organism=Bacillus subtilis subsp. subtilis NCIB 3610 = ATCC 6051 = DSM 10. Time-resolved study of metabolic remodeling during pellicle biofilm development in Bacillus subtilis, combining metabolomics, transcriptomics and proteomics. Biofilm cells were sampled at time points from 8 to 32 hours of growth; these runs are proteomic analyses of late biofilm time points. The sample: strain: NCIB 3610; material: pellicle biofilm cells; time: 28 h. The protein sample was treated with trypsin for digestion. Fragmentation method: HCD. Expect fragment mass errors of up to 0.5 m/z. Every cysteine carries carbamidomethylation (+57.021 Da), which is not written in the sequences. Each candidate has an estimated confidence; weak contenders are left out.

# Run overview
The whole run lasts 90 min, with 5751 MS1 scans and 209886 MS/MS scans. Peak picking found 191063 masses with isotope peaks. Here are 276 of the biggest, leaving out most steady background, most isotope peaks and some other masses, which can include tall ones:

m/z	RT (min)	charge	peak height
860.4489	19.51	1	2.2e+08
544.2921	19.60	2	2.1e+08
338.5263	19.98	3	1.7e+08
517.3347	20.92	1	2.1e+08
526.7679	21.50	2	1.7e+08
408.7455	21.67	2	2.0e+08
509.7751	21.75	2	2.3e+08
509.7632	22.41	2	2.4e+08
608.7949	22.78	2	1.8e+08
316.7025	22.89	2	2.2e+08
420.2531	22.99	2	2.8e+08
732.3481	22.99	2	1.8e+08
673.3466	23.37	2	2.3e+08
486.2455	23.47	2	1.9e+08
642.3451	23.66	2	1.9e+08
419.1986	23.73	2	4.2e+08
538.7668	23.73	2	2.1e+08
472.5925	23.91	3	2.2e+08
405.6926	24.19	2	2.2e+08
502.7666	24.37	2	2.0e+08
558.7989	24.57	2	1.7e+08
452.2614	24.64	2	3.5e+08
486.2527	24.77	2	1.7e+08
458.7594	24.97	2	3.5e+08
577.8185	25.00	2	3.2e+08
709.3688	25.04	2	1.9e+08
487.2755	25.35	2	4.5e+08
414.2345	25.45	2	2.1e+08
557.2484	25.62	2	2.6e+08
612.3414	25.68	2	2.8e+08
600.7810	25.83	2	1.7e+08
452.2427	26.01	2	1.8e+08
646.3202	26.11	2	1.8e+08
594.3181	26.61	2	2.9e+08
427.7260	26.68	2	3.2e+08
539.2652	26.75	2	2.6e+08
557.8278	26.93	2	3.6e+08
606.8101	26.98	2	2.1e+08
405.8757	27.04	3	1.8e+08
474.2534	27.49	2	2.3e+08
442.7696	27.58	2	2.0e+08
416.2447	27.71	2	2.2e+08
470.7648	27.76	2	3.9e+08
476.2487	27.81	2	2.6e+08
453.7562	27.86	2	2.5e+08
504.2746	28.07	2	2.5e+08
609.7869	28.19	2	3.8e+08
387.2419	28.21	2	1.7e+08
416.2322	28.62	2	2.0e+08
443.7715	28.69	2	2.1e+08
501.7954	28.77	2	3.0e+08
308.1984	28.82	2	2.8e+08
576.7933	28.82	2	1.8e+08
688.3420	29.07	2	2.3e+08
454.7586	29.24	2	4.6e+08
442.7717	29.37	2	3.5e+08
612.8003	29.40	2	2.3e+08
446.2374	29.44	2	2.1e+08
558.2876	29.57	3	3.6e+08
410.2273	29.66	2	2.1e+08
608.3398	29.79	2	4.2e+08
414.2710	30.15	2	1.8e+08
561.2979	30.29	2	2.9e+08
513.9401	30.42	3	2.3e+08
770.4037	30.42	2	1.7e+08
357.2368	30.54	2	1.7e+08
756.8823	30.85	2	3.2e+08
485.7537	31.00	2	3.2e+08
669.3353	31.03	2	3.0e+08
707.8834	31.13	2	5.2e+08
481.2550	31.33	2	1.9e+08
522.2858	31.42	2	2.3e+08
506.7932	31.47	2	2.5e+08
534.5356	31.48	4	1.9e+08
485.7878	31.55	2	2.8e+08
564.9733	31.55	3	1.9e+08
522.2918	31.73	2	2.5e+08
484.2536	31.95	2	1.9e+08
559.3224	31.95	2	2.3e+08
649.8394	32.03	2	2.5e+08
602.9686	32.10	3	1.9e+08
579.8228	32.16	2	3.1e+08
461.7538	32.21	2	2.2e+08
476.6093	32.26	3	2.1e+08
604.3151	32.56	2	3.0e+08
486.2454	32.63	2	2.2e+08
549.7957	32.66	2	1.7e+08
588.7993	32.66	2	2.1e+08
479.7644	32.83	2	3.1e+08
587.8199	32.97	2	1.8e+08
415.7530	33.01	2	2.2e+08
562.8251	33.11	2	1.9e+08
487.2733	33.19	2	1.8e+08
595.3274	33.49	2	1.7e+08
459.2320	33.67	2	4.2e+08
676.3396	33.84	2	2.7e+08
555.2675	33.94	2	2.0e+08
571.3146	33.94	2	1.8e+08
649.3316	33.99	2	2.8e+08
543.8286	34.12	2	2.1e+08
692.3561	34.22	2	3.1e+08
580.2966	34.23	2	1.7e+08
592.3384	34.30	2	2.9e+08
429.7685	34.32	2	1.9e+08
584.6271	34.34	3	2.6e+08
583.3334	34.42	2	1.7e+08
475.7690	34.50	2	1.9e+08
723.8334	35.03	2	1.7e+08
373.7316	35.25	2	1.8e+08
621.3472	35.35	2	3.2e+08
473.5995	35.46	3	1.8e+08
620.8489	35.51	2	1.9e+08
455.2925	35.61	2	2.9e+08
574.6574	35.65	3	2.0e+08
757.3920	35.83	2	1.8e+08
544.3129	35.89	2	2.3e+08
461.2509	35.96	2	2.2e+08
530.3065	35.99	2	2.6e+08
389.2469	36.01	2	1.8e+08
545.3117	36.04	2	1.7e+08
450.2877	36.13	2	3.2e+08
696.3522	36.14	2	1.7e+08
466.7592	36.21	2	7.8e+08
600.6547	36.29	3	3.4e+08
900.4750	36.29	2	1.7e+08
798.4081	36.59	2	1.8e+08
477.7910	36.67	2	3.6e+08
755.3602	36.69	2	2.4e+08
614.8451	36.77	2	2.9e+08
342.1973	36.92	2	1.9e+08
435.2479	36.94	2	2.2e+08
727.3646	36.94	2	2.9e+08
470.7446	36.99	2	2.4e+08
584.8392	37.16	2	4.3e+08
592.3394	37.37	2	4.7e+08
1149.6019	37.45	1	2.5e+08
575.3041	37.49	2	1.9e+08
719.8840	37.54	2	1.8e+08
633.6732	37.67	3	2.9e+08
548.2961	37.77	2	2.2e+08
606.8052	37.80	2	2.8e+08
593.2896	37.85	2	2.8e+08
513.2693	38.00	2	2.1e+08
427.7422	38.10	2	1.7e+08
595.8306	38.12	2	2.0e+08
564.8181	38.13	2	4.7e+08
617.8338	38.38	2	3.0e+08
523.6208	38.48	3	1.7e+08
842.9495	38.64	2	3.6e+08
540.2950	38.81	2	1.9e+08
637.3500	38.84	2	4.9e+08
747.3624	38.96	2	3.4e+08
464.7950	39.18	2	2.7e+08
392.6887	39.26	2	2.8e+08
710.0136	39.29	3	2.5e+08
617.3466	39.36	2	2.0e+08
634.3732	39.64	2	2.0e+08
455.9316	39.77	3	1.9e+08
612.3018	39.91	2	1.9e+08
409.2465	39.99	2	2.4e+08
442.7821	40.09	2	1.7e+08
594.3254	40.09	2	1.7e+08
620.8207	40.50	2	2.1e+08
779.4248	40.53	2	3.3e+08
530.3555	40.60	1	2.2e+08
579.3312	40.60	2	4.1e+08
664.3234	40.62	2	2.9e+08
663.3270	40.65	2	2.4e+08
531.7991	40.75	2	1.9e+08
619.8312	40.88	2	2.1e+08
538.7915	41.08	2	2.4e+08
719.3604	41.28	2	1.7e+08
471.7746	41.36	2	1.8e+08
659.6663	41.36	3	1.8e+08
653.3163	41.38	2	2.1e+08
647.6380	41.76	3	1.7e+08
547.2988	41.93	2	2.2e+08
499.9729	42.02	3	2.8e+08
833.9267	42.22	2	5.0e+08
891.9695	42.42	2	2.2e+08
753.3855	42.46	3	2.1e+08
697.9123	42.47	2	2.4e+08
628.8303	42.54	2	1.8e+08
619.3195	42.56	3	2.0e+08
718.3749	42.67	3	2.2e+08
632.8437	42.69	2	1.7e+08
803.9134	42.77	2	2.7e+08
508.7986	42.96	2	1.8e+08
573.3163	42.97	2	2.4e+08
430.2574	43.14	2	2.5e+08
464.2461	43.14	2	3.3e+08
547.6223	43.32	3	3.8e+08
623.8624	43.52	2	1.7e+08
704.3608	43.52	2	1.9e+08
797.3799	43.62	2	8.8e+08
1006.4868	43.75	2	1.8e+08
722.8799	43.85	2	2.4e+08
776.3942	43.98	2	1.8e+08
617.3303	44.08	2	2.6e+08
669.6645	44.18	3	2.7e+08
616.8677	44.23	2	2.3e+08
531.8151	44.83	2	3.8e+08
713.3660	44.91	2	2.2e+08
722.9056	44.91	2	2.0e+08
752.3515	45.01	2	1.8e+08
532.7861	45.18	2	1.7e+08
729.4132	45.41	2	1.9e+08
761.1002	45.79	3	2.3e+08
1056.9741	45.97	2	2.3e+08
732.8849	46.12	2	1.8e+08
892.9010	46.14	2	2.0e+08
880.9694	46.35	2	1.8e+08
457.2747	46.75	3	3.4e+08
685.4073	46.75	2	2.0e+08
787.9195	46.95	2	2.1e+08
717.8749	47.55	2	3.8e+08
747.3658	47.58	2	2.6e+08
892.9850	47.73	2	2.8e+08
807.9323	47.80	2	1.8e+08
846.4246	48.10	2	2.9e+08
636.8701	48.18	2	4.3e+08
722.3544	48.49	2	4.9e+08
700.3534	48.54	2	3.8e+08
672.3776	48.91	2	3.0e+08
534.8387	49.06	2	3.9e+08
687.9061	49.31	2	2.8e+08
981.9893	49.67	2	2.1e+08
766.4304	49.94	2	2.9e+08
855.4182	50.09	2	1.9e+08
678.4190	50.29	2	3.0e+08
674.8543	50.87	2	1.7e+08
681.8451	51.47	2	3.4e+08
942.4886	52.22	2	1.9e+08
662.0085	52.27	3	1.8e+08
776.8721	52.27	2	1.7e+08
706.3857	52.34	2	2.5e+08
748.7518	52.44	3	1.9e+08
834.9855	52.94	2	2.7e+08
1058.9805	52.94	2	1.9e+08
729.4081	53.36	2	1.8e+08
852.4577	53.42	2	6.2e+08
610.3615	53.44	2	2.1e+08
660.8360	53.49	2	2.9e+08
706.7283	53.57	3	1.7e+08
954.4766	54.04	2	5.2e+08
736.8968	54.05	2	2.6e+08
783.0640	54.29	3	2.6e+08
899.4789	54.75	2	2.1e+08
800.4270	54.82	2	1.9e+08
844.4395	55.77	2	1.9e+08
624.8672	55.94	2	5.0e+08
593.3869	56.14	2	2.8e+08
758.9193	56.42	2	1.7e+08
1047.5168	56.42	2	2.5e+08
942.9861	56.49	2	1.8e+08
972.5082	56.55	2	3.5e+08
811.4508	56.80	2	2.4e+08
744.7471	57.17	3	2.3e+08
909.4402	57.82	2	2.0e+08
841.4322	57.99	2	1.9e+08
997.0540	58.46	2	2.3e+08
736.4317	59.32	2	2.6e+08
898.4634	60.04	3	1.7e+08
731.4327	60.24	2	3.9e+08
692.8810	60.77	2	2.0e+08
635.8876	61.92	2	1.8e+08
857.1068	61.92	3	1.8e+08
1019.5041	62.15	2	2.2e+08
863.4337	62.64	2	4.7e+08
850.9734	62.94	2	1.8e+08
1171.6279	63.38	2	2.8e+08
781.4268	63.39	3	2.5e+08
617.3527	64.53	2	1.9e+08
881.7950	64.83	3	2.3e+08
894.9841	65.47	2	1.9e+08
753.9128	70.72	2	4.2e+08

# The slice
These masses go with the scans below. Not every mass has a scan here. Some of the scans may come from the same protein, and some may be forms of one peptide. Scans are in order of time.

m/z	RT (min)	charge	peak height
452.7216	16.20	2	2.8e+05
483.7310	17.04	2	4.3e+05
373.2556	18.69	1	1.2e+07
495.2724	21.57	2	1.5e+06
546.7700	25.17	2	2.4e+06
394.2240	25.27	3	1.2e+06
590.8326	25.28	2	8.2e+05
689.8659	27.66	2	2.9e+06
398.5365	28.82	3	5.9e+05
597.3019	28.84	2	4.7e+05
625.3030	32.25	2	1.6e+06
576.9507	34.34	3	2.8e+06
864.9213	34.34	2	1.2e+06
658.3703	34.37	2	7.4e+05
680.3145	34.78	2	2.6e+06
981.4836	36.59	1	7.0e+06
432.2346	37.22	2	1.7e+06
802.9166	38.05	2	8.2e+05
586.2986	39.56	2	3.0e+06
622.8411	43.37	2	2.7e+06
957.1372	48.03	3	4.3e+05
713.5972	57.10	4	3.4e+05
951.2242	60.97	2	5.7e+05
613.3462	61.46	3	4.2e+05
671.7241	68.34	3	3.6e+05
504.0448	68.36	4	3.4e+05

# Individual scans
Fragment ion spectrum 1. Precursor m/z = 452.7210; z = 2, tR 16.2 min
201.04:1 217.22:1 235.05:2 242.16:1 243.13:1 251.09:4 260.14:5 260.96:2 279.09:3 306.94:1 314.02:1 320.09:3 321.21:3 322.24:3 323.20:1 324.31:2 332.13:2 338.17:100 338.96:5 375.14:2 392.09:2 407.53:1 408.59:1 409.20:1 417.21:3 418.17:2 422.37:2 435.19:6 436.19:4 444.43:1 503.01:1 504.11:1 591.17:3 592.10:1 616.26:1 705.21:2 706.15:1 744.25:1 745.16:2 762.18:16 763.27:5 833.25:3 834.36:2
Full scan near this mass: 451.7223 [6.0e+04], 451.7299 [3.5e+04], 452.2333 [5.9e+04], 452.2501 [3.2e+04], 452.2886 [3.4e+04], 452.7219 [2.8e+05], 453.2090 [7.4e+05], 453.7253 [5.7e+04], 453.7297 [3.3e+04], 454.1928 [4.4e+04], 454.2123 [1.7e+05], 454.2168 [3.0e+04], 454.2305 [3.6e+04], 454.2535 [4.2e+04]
Rank 1: AAGNSEDLK
How sure: very high
From: Putative uncharacterized protein YvcB (yvcB, O06966)
Fragment assignments: 762.18 (y7) | 763.27 (y7 isotope) | 260.14 (y2) | 833.25 (y8) | 591.17 (y5) | 417.21 (y8^2) | 375.14 (y3) | 705.21 (y6) | 834.36 (y8 isotope) | 706.15 (y6 isotope) | 592.10 (y5 isotope)

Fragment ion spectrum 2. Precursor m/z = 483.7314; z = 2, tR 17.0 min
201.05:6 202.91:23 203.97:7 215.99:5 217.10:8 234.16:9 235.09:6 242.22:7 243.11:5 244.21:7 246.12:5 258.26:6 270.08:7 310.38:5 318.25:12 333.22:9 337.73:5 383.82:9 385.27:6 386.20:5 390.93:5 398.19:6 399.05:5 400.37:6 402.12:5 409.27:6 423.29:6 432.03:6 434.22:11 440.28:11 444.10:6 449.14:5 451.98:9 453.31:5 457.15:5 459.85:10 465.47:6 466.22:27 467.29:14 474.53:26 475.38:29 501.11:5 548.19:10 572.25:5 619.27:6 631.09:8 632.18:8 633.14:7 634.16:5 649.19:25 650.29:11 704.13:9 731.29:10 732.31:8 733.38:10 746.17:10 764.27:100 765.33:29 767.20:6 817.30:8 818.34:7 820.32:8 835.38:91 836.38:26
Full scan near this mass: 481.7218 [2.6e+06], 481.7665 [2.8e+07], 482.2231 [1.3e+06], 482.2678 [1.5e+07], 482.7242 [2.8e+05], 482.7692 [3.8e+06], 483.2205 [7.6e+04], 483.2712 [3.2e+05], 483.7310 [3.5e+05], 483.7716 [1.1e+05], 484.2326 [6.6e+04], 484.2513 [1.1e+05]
Rank 1: MADTNTSVK
How sure: very high
From: Putative uncharacterized protein YvcB (yvcB, O06966)
Fragment assignments: 764.27 (y7) | 835.38 (y8) | 765.33 (y7 isotope) | 474.53 (precursor-H2O^2) | 836.38 (y8 isotope) | 649.19 (y6) | 202.91 (b2) | 318.25 (b3) | 650.29 (y6 isotope) | 434.22 (y4) | 548.19 (y5) | 333.22 (y3) | 704.13 (b7-NH3) | 632.18 (y6-NH3) | 817.30 (y8-H2O) | 820.32 (b8) | 246.12 (y2)

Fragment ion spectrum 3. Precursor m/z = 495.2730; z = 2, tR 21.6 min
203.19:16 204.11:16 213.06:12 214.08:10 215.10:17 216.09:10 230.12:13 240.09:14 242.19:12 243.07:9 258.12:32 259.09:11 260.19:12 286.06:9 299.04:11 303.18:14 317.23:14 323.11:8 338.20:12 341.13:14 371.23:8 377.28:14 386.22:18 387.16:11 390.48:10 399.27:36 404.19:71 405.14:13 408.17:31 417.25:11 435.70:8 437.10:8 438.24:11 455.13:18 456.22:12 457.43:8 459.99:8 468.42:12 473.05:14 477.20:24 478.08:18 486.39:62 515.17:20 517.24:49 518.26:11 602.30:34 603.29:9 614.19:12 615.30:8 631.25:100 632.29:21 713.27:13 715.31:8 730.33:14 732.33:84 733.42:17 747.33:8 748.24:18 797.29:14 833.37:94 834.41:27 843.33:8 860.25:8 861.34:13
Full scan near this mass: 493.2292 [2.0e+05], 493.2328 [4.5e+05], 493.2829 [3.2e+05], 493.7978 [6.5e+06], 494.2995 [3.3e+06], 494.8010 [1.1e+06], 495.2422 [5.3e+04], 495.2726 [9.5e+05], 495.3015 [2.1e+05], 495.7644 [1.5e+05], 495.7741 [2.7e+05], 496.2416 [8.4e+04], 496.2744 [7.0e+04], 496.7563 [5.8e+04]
Rank 1: GVTTNITQR
How sure: very high
From: Putative uncharacterized protein YvcB (yvcB, O06966)
Fragment assignments: 631.25 (y5) | 833.37 (y7) | 732.33 (y6) | 404.19 (y3) | 486.39 (precursor-H2O^2) | 517.24 (y4) | 258.12 (b3) | 834.41 (y7 isotope) | 632.29 (y5 isotope) | 455.13 (b5-H2O) | 733.42 (y6 isotope) | 341.13 (b4-H2O) | 240.09 (b3-H2O) | 303.18 (y2) | 405.14 (y3 isotope) | 230.12 (a3) | 518.26 (y4 isotope) | 417.25 (y7^2) | 286.06 (y2-NH3) | 715.31 (y6-NH3)

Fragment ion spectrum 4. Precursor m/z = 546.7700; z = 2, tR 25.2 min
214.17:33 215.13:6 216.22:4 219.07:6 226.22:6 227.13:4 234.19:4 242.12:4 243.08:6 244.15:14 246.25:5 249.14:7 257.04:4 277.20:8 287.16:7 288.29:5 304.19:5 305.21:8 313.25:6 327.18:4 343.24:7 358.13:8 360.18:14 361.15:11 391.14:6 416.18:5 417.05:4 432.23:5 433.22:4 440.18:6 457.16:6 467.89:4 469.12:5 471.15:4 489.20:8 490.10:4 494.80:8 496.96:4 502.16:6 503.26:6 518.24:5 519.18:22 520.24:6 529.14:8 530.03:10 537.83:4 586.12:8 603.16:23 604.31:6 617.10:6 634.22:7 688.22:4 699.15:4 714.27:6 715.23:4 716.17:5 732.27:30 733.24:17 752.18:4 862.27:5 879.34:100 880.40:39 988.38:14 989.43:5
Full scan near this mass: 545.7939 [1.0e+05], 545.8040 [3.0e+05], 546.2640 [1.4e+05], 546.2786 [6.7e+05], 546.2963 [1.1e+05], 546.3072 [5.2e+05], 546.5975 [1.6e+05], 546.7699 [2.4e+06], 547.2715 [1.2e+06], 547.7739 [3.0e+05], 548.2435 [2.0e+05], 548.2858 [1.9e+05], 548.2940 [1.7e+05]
Rank 1: NVFENENVK
How sure: very high
From: Putative uncharacterized protein YvcB (yvcB, O06966)
Fragment assignments: 879.34 (y7) | 880.40 (y7 isotope) | 214.17 (b2) | 732.27 (y6) | 603.16 (y5) | 360.18 (y3) | 361.15 (b3) | 489.20 (y4) | 714.27 (y6-H2O) | 440.18 (y7^2) | 246.25 (y2) | 716.17 (b6-NH3) | 471.15 (y4-H2O)

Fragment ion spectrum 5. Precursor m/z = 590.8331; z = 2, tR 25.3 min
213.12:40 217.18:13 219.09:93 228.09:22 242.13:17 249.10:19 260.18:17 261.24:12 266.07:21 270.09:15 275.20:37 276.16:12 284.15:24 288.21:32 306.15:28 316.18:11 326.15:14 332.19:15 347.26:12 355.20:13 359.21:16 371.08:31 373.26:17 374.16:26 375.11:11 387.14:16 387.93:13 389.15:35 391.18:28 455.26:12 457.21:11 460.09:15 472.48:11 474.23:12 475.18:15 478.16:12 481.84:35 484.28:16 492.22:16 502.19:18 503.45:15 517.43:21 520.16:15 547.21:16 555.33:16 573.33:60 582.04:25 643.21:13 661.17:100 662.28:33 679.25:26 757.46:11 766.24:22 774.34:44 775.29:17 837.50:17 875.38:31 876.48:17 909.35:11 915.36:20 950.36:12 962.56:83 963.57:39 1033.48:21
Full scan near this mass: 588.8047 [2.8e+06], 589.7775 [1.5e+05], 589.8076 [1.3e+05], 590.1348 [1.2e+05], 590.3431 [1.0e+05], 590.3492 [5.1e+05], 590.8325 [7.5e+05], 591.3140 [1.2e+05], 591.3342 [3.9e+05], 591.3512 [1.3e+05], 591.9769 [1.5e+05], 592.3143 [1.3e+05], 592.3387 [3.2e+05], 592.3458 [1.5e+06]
Rank 1: FASTIASEVKK
How sure: very high
From: Putative uncharacterized protein YvcB (yvcB, O06966)
Fragment assignments: 661.17 (y6) | 219.09 (b2) | 962.56 (y9) | 774.34 (y7) | 963.57 (y9 isotope) | 275.20 (y2) | 389.15 (b4-H2O) | 481.84 (y9^2) | 662.28 (y6 isotope) | 875.38 (y8) | 306.15 (b3) | 374.16 (y3) | 582.04 (precursor-H2O^2) | 1033.48 (y10) | 517.43 (y10^2) | 502.19 (b5-H2O) | 775.29 (y7 isotope) | 876.48 (y8 isotope) | 520.16 (b5)

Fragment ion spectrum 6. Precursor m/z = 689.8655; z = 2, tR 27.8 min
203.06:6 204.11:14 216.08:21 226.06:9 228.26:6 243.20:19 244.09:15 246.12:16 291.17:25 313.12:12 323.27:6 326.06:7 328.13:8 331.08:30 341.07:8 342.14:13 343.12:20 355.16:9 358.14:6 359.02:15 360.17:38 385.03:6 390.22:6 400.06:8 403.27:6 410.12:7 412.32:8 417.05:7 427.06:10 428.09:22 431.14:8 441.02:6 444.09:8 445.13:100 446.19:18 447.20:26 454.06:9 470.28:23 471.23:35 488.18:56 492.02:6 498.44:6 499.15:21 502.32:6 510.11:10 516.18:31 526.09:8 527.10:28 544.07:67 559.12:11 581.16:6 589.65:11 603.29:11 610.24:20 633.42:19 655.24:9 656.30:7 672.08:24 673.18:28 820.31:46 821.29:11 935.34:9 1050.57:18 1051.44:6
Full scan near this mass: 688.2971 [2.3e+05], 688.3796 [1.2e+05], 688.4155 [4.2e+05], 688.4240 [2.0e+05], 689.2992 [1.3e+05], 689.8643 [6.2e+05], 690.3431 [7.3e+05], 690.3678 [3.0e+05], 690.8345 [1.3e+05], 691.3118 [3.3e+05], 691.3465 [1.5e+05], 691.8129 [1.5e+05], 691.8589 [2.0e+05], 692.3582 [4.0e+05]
Rank 1: ISKDDPLYGVSGK
How sure: very high
From: Putative uncharacterized protein YvcB (yvcB, O06966)
Fragment assignments: 820.31 (y8) | 447.20 (y5) | 291.17 (y3) | 610.24 (y6) | 633.42 (y12^2) | 1050.57 (y10) | 204.11 (y2) | 821.29 (y8 isotope) | 559.12 (b5) | 935.34 (y9) | 444.09 (b4) | 656.30 (b6) | 1051.44 (y10 isotope) | 390.22 (y4)

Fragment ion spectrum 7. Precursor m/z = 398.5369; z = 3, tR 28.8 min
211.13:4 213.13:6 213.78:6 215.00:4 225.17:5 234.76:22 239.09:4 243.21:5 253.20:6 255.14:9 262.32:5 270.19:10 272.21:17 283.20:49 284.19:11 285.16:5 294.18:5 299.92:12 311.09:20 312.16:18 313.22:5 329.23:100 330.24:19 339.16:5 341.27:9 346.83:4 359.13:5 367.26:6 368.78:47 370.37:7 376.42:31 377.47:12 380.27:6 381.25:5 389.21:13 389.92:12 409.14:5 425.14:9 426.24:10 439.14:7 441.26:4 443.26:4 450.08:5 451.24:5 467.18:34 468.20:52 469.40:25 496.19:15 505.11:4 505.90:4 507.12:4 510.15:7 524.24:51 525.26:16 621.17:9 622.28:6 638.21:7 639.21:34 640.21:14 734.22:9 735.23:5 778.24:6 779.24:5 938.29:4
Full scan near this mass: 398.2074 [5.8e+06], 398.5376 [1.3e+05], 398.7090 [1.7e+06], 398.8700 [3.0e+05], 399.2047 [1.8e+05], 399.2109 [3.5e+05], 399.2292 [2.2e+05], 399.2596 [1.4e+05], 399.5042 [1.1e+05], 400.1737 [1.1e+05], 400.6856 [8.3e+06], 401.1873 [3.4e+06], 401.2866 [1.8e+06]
Rank 1: LAAGFSHTFDK
How sure: very high
From: Putative uncharacterized protein YvcB (yvcB, O06966)
Fragment assignments: 524.24 (b10^2) | 467.18 (b9^2) | 496.19 (y9-H2O^2) | 734.22 (y6) | 510.15 (y4) | 262.32 (y2) | 735.23 (y6 isotope) | 409.14 (y3) | 938.29 (y8) | 441.26 (y7^2)

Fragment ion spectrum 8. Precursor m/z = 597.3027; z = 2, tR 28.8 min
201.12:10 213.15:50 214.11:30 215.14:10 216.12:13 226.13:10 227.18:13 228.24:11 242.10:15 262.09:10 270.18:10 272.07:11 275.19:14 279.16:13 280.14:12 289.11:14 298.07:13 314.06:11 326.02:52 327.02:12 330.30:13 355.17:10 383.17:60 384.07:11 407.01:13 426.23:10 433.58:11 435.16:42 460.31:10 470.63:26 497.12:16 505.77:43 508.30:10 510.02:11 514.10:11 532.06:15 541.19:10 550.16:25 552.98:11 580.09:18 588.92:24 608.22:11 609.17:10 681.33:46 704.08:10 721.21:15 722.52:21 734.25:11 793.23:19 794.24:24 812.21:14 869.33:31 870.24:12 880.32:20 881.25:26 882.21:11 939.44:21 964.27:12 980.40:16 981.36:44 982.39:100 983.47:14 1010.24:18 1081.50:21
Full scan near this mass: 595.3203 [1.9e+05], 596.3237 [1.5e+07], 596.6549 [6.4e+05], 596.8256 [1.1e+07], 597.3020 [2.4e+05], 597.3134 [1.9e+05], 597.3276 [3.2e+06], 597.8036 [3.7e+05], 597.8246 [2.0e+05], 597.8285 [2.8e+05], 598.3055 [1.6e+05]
Rank 1: LAAGFSHTFDK
How sure: moderate
From: Putative uncharacterized protein YvcB (yvcB, O06966), if the peptide is right
Fragment assignments: 881.25 (y7) | 734.25 (y6) | 882.21 (y7 isotope) | 460.31 (b5) | 262.09 (y2)

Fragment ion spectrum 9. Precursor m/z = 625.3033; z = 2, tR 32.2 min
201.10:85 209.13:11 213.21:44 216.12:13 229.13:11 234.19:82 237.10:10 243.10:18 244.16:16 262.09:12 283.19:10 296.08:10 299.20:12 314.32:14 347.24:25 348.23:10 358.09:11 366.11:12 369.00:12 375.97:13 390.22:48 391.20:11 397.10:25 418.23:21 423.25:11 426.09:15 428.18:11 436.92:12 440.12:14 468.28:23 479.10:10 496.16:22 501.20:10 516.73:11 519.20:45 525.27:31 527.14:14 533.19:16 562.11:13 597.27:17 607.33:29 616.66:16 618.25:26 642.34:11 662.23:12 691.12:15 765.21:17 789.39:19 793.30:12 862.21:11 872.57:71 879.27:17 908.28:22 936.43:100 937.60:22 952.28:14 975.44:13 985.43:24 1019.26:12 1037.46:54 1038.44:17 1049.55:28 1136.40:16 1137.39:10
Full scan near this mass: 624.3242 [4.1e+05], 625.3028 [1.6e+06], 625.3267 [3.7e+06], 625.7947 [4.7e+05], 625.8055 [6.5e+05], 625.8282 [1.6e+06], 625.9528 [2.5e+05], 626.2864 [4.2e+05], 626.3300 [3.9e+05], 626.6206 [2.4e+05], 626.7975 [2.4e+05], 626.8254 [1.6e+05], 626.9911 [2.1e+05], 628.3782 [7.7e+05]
Rank 1: IVEDMEDAISK
How sure: very high
From: Putative uncharacterized protein YvcB (yvcB, O06966)
Fragment assignments: 234.19 (y2) | 1037.46 (y9) | 519.20 (y9^2) | 213.21 (b2) | 347.24 (y3) | 908.28 (y8) | 418.23 (y4) | 1038.44 (y9 isotope) | 1136.40 (y10) | 533.19 (y5) | 216.12 (y2-H2O) | 662.23 (y6) | 793.30 (y7) | 1137.39 (y10 isotope)

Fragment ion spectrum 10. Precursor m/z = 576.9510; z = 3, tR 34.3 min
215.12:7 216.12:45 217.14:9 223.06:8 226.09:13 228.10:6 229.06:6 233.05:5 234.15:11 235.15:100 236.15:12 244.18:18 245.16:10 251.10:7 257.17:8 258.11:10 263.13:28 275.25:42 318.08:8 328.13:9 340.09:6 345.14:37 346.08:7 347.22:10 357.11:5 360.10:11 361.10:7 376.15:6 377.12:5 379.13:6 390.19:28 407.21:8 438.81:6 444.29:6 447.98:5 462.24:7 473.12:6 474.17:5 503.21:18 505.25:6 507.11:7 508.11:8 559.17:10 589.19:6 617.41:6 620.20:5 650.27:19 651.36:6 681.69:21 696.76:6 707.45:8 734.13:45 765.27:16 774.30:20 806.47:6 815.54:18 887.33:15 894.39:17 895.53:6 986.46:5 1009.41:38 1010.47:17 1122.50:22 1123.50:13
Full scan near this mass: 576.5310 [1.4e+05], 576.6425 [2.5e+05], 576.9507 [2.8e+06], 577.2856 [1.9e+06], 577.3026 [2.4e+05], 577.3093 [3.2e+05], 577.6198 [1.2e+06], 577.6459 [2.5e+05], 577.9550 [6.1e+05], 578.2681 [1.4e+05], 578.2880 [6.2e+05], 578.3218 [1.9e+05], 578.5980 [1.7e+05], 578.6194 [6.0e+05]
Rank 1: VYSQEIDEDFIDKK
How sure: very high
From: Putative uncharacterized protein YvcB (yvcB, O06966)
Fragment assignments: 235.15 (a2) | 734.13 (y12^2) | 275.25 (y2) | 1009.41 (y8) | 390.19 (y3) | 263.13 (b2) | 1122.50 (y9) | 650.27 (y5) | 815.54 (y13^2) | 503.21 (y4) | 894.39 (y7) | 1010.47 (y8 isotope) | 765.27 (y6) | 1123.50 (y9 isotope) | 258.11 (y2-NH3) | 257.17 (y2-H2O) | 651.36 (y5 isotope) | 505.25 (y8^2) | 895.53 (y7 isotope) | 589.19 (b5-H2O)

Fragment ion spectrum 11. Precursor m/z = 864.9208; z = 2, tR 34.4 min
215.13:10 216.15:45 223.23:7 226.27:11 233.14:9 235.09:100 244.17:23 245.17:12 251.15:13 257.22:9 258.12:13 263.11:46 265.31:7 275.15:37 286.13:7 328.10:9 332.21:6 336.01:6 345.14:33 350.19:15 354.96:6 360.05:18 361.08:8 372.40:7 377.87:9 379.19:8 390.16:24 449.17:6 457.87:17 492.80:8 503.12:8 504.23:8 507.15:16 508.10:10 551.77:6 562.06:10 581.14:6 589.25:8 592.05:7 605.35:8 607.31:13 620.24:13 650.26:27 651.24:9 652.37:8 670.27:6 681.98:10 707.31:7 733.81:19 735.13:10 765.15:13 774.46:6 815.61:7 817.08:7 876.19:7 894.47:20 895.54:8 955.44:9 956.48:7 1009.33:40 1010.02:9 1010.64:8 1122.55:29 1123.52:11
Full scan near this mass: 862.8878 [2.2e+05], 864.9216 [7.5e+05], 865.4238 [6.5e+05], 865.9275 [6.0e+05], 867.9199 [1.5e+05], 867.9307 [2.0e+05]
The same neutral mass as scan 10, at another charge and at about the same time. The peaks in common include that scan's y4, y5, y6, y7, y8, y9, y12^2 and y13^2.
Rank 1: VYSQEIDEDFIDKK
How sure: very high
From: Putative uncharacterized protein YvcB (yvcB, O06966)
Fragment assignments: 235.09 (a2) | 263.11 (b2) | 1009.33 (y8) | 275.15 (y2) | 1122.55 (y9) | 650.26 (y5) | 390.16 (y3) | 894.47 (y7) | 733.81 (y12^2) | 350.19 (b3) | 765.15 (y6) | 607.31 (b5) | 258.12 (y2-NH3) | 1123.52 (y9 isotope) | 562.06 (y9^2) | 257.22 (y2-H2O) | 651.24 (y5 isotope) | 895.54 (y7 isotope) | 589.25 (b5-H2O) | 503.12 (y4) | 815.61 (y13^2) | 332.21 (b3-H2O)

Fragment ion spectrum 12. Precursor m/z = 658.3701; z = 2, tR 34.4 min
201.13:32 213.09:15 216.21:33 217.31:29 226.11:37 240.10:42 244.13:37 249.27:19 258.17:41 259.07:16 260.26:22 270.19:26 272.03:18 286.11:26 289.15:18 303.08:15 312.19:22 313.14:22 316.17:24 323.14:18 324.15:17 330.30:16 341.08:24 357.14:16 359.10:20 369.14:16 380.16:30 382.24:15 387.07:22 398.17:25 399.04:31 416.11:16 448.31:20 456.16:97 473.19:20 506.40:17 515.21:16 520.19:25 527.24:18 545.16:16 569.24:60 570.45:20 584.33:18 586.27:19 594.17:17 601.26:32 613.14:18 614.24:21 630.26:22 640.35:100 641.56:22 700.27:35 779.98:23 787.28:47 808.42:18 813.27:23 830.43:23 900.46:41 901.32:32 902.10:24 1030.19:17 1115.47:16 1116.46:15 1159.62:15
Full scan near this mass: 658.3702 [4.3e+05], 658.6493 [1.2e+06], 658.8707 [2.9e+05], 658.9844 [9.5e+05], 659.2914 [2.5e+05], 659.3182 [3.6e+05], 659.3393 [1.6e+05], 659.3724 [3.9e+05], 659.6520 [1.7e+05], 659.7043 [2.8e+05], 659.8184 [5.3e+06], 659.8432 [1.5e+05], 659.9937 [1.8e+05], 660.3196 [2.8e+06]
Rank 1: SLSQSLVQQGIR
How sure: very high
From: Uncharacterized oxidoreductase YhxC (yhxC, P40397)
Fragment assignments: 900.46 (y8) | 700.27 (y6) | 201.13 (b2) | 601.26 (y5) | 399.04 (b4-NH3) | 270.19 (b3-H2O or y2-H2O) | 398.17 (b4-H2O) | 813.27 (y7) | 260.26 (a3) | 473.19 (y4) | 584.33 (y5-NH3) | 416.11 (b4) | 1115.47 (y10)

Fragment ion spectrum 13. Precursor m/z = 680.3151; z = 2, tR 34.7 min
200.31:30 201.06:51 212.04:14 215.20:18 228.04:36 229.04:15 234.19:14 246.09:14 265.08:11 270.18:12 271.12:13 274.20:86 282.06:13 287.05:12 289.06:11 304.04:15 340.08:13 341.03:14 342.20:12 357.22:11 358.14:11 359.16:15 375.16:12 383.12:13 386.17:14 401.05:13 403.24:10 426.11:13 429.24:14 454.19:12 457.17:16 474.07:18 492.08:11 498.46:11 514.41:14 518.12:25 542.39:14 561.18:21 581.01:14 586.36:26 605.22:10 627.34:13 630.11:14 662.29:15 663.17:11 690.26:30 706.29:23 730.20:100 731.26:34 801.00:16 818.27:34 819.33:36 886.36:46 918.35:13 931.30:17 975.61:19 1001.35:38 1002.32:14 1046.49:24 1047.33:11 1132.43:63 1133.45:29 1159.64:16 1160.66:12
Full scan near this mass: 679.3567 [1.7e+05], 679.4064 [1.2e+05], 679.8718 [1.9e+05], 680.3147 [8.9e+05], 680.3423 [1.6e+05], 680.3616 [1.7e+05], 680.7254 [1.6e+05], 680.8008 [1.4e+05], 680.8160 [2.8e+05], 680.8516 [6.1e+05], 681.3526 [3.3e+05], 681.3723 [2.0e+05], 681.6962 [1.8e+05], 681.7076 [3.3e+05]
Rank 1: NIMDGVPDEDVR
How sure: very high
From: Putative uncharacterized protein YvcB (yvcB, O06966)
Fragment assignments: 730.20 (y6) | 274.20 (y2) | 1132.43 (y10) | 886.36 (y8) | 1001.35 (y9) | 228.04 (b2) | 731.26 (y6 isotope) | 1133.45 (y10 isotope) | 518.12 (y4) | 474.07 (b4) | 457.17 (b4-NH3) | 359.16 (b3) | 341.03 (b3-H2O) | 1002.32 (y9 isotope) | 630.11 (b6)

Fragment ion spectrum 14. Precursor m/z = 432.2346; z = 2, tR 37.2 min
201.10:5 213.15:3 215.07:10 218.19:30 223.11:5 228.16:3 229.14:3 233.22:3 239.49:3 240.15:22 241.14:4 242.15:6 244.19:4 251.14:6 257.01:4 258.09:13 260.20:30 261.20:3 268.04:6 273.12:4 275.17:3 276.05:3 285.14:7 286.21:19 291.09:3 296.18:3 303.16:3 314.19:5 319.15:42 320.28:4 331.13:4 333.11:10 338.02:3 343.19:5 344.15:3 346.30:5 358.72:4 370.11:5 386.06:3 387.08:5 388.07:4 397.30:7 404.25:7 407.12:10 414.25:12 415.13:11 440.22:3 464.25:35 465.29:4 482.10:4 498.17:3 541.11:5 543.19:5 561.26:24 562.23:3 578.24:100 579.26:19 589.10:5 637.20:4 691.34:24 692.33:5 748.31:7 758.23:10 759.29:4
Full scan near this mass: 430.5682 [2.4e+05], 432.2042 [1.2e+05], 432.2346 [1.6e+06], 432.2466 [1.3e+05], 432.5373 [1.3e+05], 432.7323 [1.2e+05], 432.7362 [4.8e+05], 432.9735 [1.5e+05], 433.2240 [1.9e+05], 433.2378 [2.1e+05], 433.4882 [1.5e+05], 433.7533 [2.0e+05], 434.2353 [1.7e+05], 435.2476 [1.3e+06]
Rank 1: DGLNGFIK
How sure: very high
From: Putative uncharacterized protein YvcB (yvcB, O06966)
Fragment assignments: 578.24 (y5) | 464.25 (y4) | 260.20 (y2) | 691.34 (y6) | 561.26 (y5-NH3) | 286.21 (b3) | 579.26 (y5 isotope) | 258.09 (a3) | 407.12 (y3) | 748.31 (y7) | 242.15 (y2-H2O) | 268.04 (b3-H2O) | 692.33 (y6 isotope) | 465.29 (y4 isotope) | 562.23 (y5-NH3 isotope)

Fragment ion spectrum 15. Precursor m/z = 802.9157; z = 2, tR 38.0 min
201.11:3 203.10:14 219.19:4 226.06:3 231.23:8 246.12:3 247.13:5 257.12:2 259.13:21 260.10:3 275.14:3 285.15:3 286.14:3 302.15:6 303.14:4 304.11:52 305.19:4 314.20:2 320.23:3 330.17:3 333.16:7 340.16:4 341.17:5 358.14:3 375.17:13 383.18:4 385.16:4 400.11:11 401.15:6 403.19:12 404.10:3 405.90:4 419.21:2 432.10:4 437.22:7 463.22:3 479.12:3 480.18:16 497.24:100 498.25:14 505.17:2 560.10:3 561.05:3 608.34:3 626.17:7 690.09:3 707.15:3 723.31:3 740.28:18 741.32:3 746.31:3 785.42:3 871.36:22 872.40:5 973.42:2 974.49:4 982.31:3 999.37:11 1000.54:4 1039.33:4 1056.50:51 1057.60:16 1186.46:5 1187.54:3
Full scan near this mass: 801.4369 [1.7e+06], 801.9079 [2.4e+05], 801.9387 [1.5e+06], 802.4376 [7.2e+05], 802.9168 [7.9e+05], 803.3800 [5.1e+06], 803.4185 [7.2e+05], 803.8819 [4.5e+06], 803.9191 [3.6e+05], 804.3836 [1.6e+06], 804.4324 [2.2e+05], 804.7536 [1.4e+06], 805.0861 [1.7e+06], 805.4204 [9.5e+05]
Rank 1: SGSGETIQVNLSSAVR
How sure: high
From: Putative uncharacterized protein YvcB (yvcB, O06966)
Fragment assignments: 400.11 (b5-H2O) | 746.31 (y7) | 257.12 (y2-NH3)

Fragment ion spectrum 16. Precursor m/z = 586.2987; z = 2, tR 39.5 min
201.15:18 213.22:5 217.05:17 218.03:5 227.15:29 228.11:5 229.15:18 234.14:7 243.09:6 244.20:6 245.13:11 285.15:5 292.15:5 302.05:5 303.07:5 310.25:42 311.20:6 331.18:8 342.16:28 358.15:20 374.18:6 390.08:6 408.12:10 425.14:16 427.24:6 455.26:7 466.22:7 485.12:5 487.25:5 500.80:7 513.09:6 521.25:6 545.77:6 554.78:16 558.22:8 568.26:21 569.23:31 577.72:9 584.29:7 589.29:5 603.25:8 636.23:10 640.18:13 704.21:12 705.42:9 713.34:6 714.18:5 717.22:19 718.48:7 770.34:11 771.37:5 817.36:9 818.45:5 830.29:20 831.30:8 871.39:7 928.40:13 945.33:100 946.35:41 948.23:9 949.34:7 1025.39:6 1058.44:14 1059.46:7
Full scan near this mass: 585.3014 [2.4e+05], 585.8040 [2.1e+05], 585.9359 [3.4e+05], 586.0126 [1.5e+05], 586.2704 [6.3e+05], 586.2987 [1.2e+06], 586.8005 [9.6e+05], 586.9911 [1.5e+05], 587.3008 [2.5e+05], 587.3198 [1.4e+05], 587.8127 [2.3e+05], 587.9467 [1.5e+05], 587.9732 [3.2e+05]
Rank 1: LIDLEYDYK
How sure: very high
From: Putative uncharacterized protein YvcB (yvcB, O06966)
Fragment assignments: 945.33 (y7) | 310.25 (y2) | 946.35 (y7 isotope) | 227.15 (b2) | 342.16 (b3) | 830.29 (y6) | 717.22 (y5) | 425.14 (y3) | 1058.44 (y8) | 928.40 (y7-NH3) | 408.12 (y3-NH3) | 831.30 (y6 isotope) | 1059.46 (y8 isotope) | 584.29 (b5) | 455.26 (b4) | 1025.39 (b8) | 427.24 (a4) | 292.15 (y2-H2O)

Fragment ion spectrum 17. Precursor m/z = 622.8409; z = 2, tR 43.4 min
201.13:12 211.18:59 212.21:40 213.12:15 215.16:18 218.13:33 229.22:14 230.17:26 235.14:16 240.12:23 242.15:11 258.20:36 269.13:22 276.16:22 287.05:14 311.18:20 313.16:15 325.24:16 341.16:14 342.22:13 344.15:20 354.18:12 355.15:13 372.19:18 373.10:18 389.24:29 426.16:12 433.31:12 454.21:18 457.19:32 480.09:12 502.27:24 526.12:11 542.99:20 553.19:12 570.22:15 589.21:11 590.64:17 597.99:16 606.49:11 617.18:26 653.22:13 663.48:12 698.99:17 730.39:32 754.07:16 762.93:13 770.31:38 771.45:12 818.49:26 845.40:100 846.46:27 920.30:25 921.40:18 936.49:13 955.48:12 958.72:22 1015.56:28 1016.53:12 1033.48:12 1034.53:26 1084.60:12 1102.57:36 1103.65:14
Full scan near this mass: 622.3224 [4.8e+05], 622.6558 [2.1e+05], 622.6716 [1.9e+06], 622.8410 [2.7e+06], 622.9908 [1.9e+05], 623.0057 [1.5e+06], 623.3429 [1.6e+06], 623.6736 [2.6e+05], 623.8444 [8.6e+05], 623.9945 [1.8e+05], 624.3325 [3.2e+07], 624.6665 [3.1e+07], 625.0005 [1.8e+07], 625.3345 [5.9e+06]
Rank 1: AASGIDIDLIEK
How sure: very high
From: Putative uncharacterized protein YvcB (yvcB, O06966)
Fragment assignments: 845.40 (y7) | 1102.57 (y10) | 730.39 (y6) | 389.24 (y3) | 1015.56 (y9) | 846.46 (y7 isotope) | 230.17 (b3) | 502.27 (y4) | 276.16 (y2) | 269.13 (b4-H2O) | 372.19 (a5 or y3-NH3) | 287.05 (b4) | 1103.65 (y10 isotope) | 1084.60 (y10-H2O) | 1016.53 (y9 isotope)

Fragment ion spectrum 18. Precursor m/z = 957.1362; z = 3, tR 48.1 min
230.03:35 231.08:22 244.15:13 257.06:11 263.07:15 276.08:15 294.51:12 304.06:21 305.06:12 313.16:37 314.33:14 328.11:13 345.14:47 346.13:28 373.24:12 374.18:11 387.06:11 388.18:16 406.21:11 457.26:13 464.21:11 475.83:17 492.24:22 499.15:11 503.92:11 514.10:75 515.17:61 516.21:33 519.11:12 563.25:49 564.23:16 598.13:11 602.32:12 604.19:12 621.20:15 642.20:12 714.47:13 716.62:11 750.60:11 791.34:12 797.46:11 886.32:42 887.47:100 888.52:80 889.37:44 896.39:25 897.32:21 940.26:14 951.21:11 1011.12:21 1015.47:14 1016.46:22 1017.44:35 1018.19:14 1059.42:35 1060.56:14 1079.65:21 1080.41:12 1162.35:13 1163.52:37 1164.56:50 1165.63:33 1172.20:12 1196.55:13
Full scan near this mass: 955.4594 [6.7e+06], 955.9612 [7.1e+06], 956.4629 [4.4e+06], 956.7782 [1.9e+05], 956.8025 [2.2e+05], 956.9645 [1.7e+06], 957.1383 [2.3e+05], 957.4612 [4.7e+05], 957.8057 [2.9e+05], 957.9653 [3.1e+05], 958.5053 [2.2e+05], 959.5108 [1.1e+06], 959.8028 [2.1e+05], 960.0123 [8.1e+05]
Rank 1: QAIITAIHHMEENPSHYAFDLQFR as its M+1 isotope
How sure: moderate
From: Putative uncharacterized protein YvcB (yvcB, O06966), if the peptide is right
Fragment assignments: 563.25 (y4) | 313.16 (b3) | 1059.42 (y8) | 896.39 (y7) | 1011.12 (y16^2) | 304.06 (y2-H2O) | 1079.65 (y17^2) | 564.23 (y4 isotope) | 1060.56 (y8 isotope) | 1196.55 (y9) | 604.19 (b16^3) | 499.15 (y12^3 or a5)

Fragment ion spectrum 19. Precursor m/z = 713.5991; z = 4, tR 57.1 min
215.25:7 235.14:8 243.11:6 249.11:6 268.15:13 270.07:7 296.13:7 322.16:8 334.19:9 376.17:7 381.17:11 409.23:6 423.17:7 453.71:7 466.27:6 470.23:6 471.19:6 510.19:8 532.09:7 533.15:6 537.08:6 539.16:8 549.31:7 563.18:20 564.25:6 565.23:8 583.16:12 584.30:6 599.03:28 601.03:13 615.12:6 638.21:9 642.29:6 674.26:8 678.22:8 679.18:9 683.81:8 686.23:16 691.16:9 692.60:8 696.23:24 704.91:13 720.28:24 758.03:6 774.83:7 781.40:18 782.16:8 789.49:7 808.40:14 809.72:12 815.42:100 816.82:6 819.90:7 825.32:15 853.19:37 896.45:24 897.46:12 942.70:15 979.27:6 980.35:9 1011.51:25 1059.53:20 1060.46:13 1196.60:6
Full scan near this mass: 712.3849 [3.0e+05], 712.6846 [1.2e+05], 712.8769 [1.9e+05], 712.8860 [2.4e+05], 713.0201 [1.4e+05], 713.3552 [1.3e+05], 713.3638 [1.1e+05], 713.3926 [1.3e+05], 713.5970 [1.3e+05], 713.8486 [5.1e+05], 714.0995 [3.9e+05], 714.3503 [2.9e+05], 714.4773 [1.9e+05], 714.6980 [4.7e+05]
Rank 1: [-17.0265]-QAIITAIHHMEENPSHYAFDLQFR
How sure: very high
From: Putative uncharacterized protein YvcB (yvcB, O06966)
Fragment assignments: 815.42 (y20^3) | 853.19 (y21^3) | 599.03 (y9^2) | 896.45 (y7) | 720.28 (y17^3) | 563.18 (y4) | 1059.53 (y8) | 781.40 (y19^3) | 942.70 (y15^2) | 825.32 (y6) | 808.40 (y6-NH3) | 268.15 (a3) | 1060.46 (y8 isotope) | 897.46 (y7 isotope) | 381.17 (a4) | 679.18 (b12^2) | 678.22 (y5) | 322.16 (y2) | 510.19 (b5) | 296.13 (b3) | 409.23 (b4) | 642.29 (y10^2) | 1196.60 (y9)

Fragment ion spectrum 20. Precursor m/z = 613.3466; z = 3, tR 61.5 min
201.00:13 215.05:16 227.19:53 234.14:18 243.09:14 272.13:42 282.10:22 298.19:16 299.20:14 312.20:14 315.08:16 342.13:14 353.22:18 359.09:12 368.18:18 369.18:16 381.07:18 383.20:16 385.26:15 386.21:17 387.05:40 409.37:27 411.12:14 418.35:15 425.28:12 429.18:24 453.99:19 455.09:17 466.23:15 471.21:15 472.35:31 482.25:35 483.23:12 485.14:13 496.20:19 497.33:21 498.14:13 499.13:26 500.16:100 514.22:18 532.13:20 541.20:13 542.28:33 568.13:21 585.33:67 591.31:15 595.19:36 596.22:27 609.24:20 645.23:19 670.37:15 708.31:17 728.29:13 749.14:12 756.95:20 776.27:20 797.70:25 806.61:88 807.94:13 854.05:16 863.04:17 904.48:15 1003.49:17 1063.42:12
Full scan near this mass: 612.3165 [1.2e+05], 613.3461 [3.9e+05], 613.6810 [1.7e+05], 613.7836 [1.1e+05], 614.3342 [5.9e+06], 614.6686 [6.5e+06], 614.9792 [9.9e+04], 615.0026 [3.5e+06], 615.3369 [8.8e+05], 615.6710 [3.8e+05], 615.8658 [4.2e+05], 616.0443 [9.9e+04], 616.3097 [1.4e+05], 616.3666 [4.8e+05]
Rank 1: LIVDGHSIVQMLNALSK
How sure: very high
From: Putative uncharacterized protein YvcB (yvcB, O06966)
Fragment assignments: 806.61 (y15^2) | 227.19 (b2) | 776.27 (y7) | 756.95 (y14^2) | 532.13 (y5) | 645.23 (y6) | 234.14 (y2) | 863.04 (y16^2) | 1003.49 (y9) | 298.19 (a3) | 904.48 (y8) | 418.35 (b8^2 or y4)

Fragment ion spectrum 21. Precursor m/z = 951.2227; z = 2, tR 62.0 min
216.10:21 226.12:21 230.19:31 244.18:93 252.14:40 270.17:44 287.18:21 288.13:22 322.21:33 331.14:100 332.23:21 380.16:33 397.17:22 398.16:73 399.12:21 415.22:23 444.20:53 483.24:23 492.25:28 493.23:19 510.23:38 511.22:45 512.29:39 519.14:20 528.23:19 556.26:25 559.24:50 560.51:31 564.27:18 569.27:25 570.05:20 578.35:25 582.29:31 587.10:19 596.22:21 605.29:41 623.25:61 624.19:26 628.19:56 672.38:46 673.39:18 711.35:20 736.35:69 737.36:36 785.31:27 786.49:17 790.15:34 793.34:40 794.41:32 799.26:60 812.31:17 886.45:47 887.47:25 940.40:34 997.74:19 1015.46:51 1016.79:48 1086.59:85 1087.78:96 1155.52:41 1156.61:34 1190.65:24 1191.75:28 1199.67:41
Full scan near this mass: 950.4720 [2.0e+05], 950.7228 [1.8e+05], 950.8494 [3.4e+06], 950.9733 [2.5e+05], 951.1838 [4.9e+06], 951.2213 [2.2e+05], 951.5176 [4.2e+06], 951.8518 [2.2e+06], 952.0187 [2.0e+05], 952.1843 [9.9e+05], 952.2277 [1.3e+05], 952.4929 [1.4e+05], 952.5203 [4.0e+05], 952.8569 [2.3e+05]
Rank 1: no reliable match

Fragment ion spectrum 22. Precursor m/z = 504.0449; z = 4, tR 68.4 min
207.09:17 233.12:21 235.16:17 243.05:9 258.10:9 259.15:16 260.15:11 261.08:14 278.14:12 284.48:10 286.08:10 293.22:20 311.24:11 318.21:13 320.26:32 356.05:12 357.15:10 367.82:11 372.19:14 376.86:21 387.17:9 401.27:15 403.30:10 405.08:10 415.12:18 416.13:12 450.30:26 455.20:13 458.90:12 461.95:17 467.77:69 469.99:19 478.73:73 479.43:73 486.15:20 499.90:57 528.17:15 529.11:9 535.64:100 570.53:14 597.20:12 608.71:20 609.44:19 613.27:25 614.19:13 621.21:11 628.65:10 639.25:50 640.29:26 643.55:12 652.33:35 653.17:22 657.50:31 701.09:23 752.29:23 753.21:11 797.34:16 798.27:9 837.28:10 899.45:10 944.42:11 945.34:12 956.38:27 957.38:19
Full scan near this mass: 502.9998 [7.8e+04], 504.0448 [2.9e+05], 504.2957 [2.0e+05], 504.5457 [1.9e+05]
Rank 1: IKEELPSFLGFLHTLLR
How sure: very high
From: Putative uncharacterized protein YvcB (yvcB, O06966)
Fragment assignments: 535.64 (y9^2) | 478.73 (y8^2) | 467.77 (y12^3) | 639.25 (y5) | 652.33 (y11^2) | 320.26 (y5^2) | 956.38 (y8) | 640.29 (y5 isotope) | 450.30 (y7^2) | 613.27 (b5) | 752.29 (y6) | 608.71 (y10^2) | 957.38 (y8 isotope) | 797.34 (b7) | 401.27 (y3) | 614.19 (b5 isotope) | 621.21 (y5-H2O) | 944.42 (b8) | 753.21 (y6 isotope) | 899.45 (y7) | 798.27 (b7 isotope)

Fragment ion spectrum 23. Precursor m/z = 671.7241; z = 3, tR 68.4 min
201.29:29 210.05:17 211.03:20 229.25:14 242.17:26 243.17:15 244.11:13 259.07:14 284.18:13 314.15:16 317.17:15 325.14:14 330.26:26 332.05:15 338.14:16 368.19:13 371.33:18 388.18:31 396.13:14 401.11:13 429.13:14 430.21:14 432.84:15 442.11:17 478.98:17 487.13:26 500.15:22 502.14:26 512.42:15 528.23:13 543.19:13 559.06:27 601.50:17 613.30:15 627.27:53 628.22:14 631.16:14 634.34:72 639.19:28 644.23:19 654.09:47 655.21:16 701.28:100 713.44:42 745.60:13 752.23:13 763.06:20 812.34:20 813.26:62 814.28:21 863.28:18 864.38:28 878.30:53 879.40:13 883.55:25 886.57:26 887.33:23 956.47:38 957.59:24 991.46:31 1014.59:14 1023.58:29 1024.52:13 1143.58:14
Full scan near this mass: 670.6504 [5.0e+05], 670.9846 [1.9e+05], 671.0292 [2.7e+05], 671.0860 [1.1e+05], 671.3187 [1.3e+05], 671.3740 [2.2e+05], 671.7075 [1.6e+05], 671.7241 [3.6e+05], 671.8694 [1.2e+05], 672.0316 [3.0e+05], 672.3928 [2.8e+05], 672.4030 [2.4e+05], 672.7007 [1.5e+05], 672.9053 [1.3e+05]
Same neutral mass as scan 22, at another charge and at about the same time. Recurring here: scan 22's b5, y3, y5, y6, y8 and y8^2.
Rank 1: IKEELPSFLGFLHTLLR
How sure: very high
From: Putative uncharacterized protein YvcB (yvcB, O06966)
Fragment assignments: 701.28 (y12^2) | 634.34 (y16^3) | 956.47 (y8) | 201.29 (y3^2) | 639.19 (y5) | 502.14 (y4) | 242.17 (b2) | 886.57 (y15^2) | 957.59 (y8 isotope) | 500.15 (b4) | 371.33 (b3) | 863.28 (b15^2) | 478.98 (y8^2) | 613.30 (b5) | 631.16 (b11^2) | 752.23 (y6) | 401.11 (y3)

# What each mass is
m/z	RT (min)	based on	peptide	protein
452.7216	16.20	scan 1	AAGNSEDLK	yvcB
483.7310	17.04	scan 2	MADTNTSVK	yvcB
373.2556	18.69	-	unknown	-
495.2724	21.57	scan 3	GVTTNITQR	yvcB
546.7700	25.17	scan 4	NVFENENVK	yvcB
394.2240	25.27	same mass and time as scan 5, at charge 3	FASTIASEVKK	yvcB
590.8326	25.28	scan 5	FASTIASEVKK	yvcB
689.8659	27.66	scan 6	ISKDDPLYGVSGK	yvcB
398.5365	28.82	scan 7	LAAGFSHTFDK	yvcB
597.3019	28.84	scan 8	LAAGFSHTFDK (uncertain)	yvcB, if the peptide is right
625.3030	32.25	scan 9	IVEDMEDAISK	yvcB
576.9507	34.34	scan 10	VYSQEIDEDFIDKK	yvcB
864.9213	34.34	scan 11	VYSQEIDEDFIDKK	yvcB
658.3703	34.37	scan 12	SLSQSLVQQGIR	yhxC
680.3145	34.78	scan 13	NIMDGVPDEDVR	yvcB
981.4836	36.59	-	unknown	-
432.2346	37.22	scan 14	DGLNGFIK	yvcB
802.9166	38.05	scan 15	SGSGETIQVNLSSAVR	yvcB
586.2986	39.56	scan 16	LIDLEYDYK	yvcB
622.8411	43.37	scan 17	AASGIDIDLIEK	yvcB
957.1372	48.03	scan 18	QAIITAIHHMEENPSHYAFDLQFR as its M+1 isotope (uncertain)	yvcB, if the peptide is right
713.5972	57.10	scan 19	[-17.0265]-QAIITAIHHMEENPSHYAFDLQFR	yvcB
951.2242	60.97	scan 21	unknown	-
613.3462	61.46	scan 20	LIVDGHSIVQMLNALSK	yvcB
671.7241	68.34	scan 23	IKEELPSFLGFLHTLLR	yvcB
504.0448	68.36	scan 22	IKEELPSFLGFLHTLLR	yvcB

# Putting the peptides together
- Scans 1, 2, 3, 4, 5, 6, 7, 9, 10, 11, 13, 14, 15, 16, 17, 19, 20, 22 and 23: 17 peptides of Putative uncharacterized protein YvcB (yvcB, O06966). These scans cover residues 5-13, 16-24, 27-37, 147-155, 236-257, 268-276, 280-291, 307-326, 354-370, 457-473, 490-505, 513-523 and 527-575 of its 636 residues. Scans 8 and 18 may belong here too.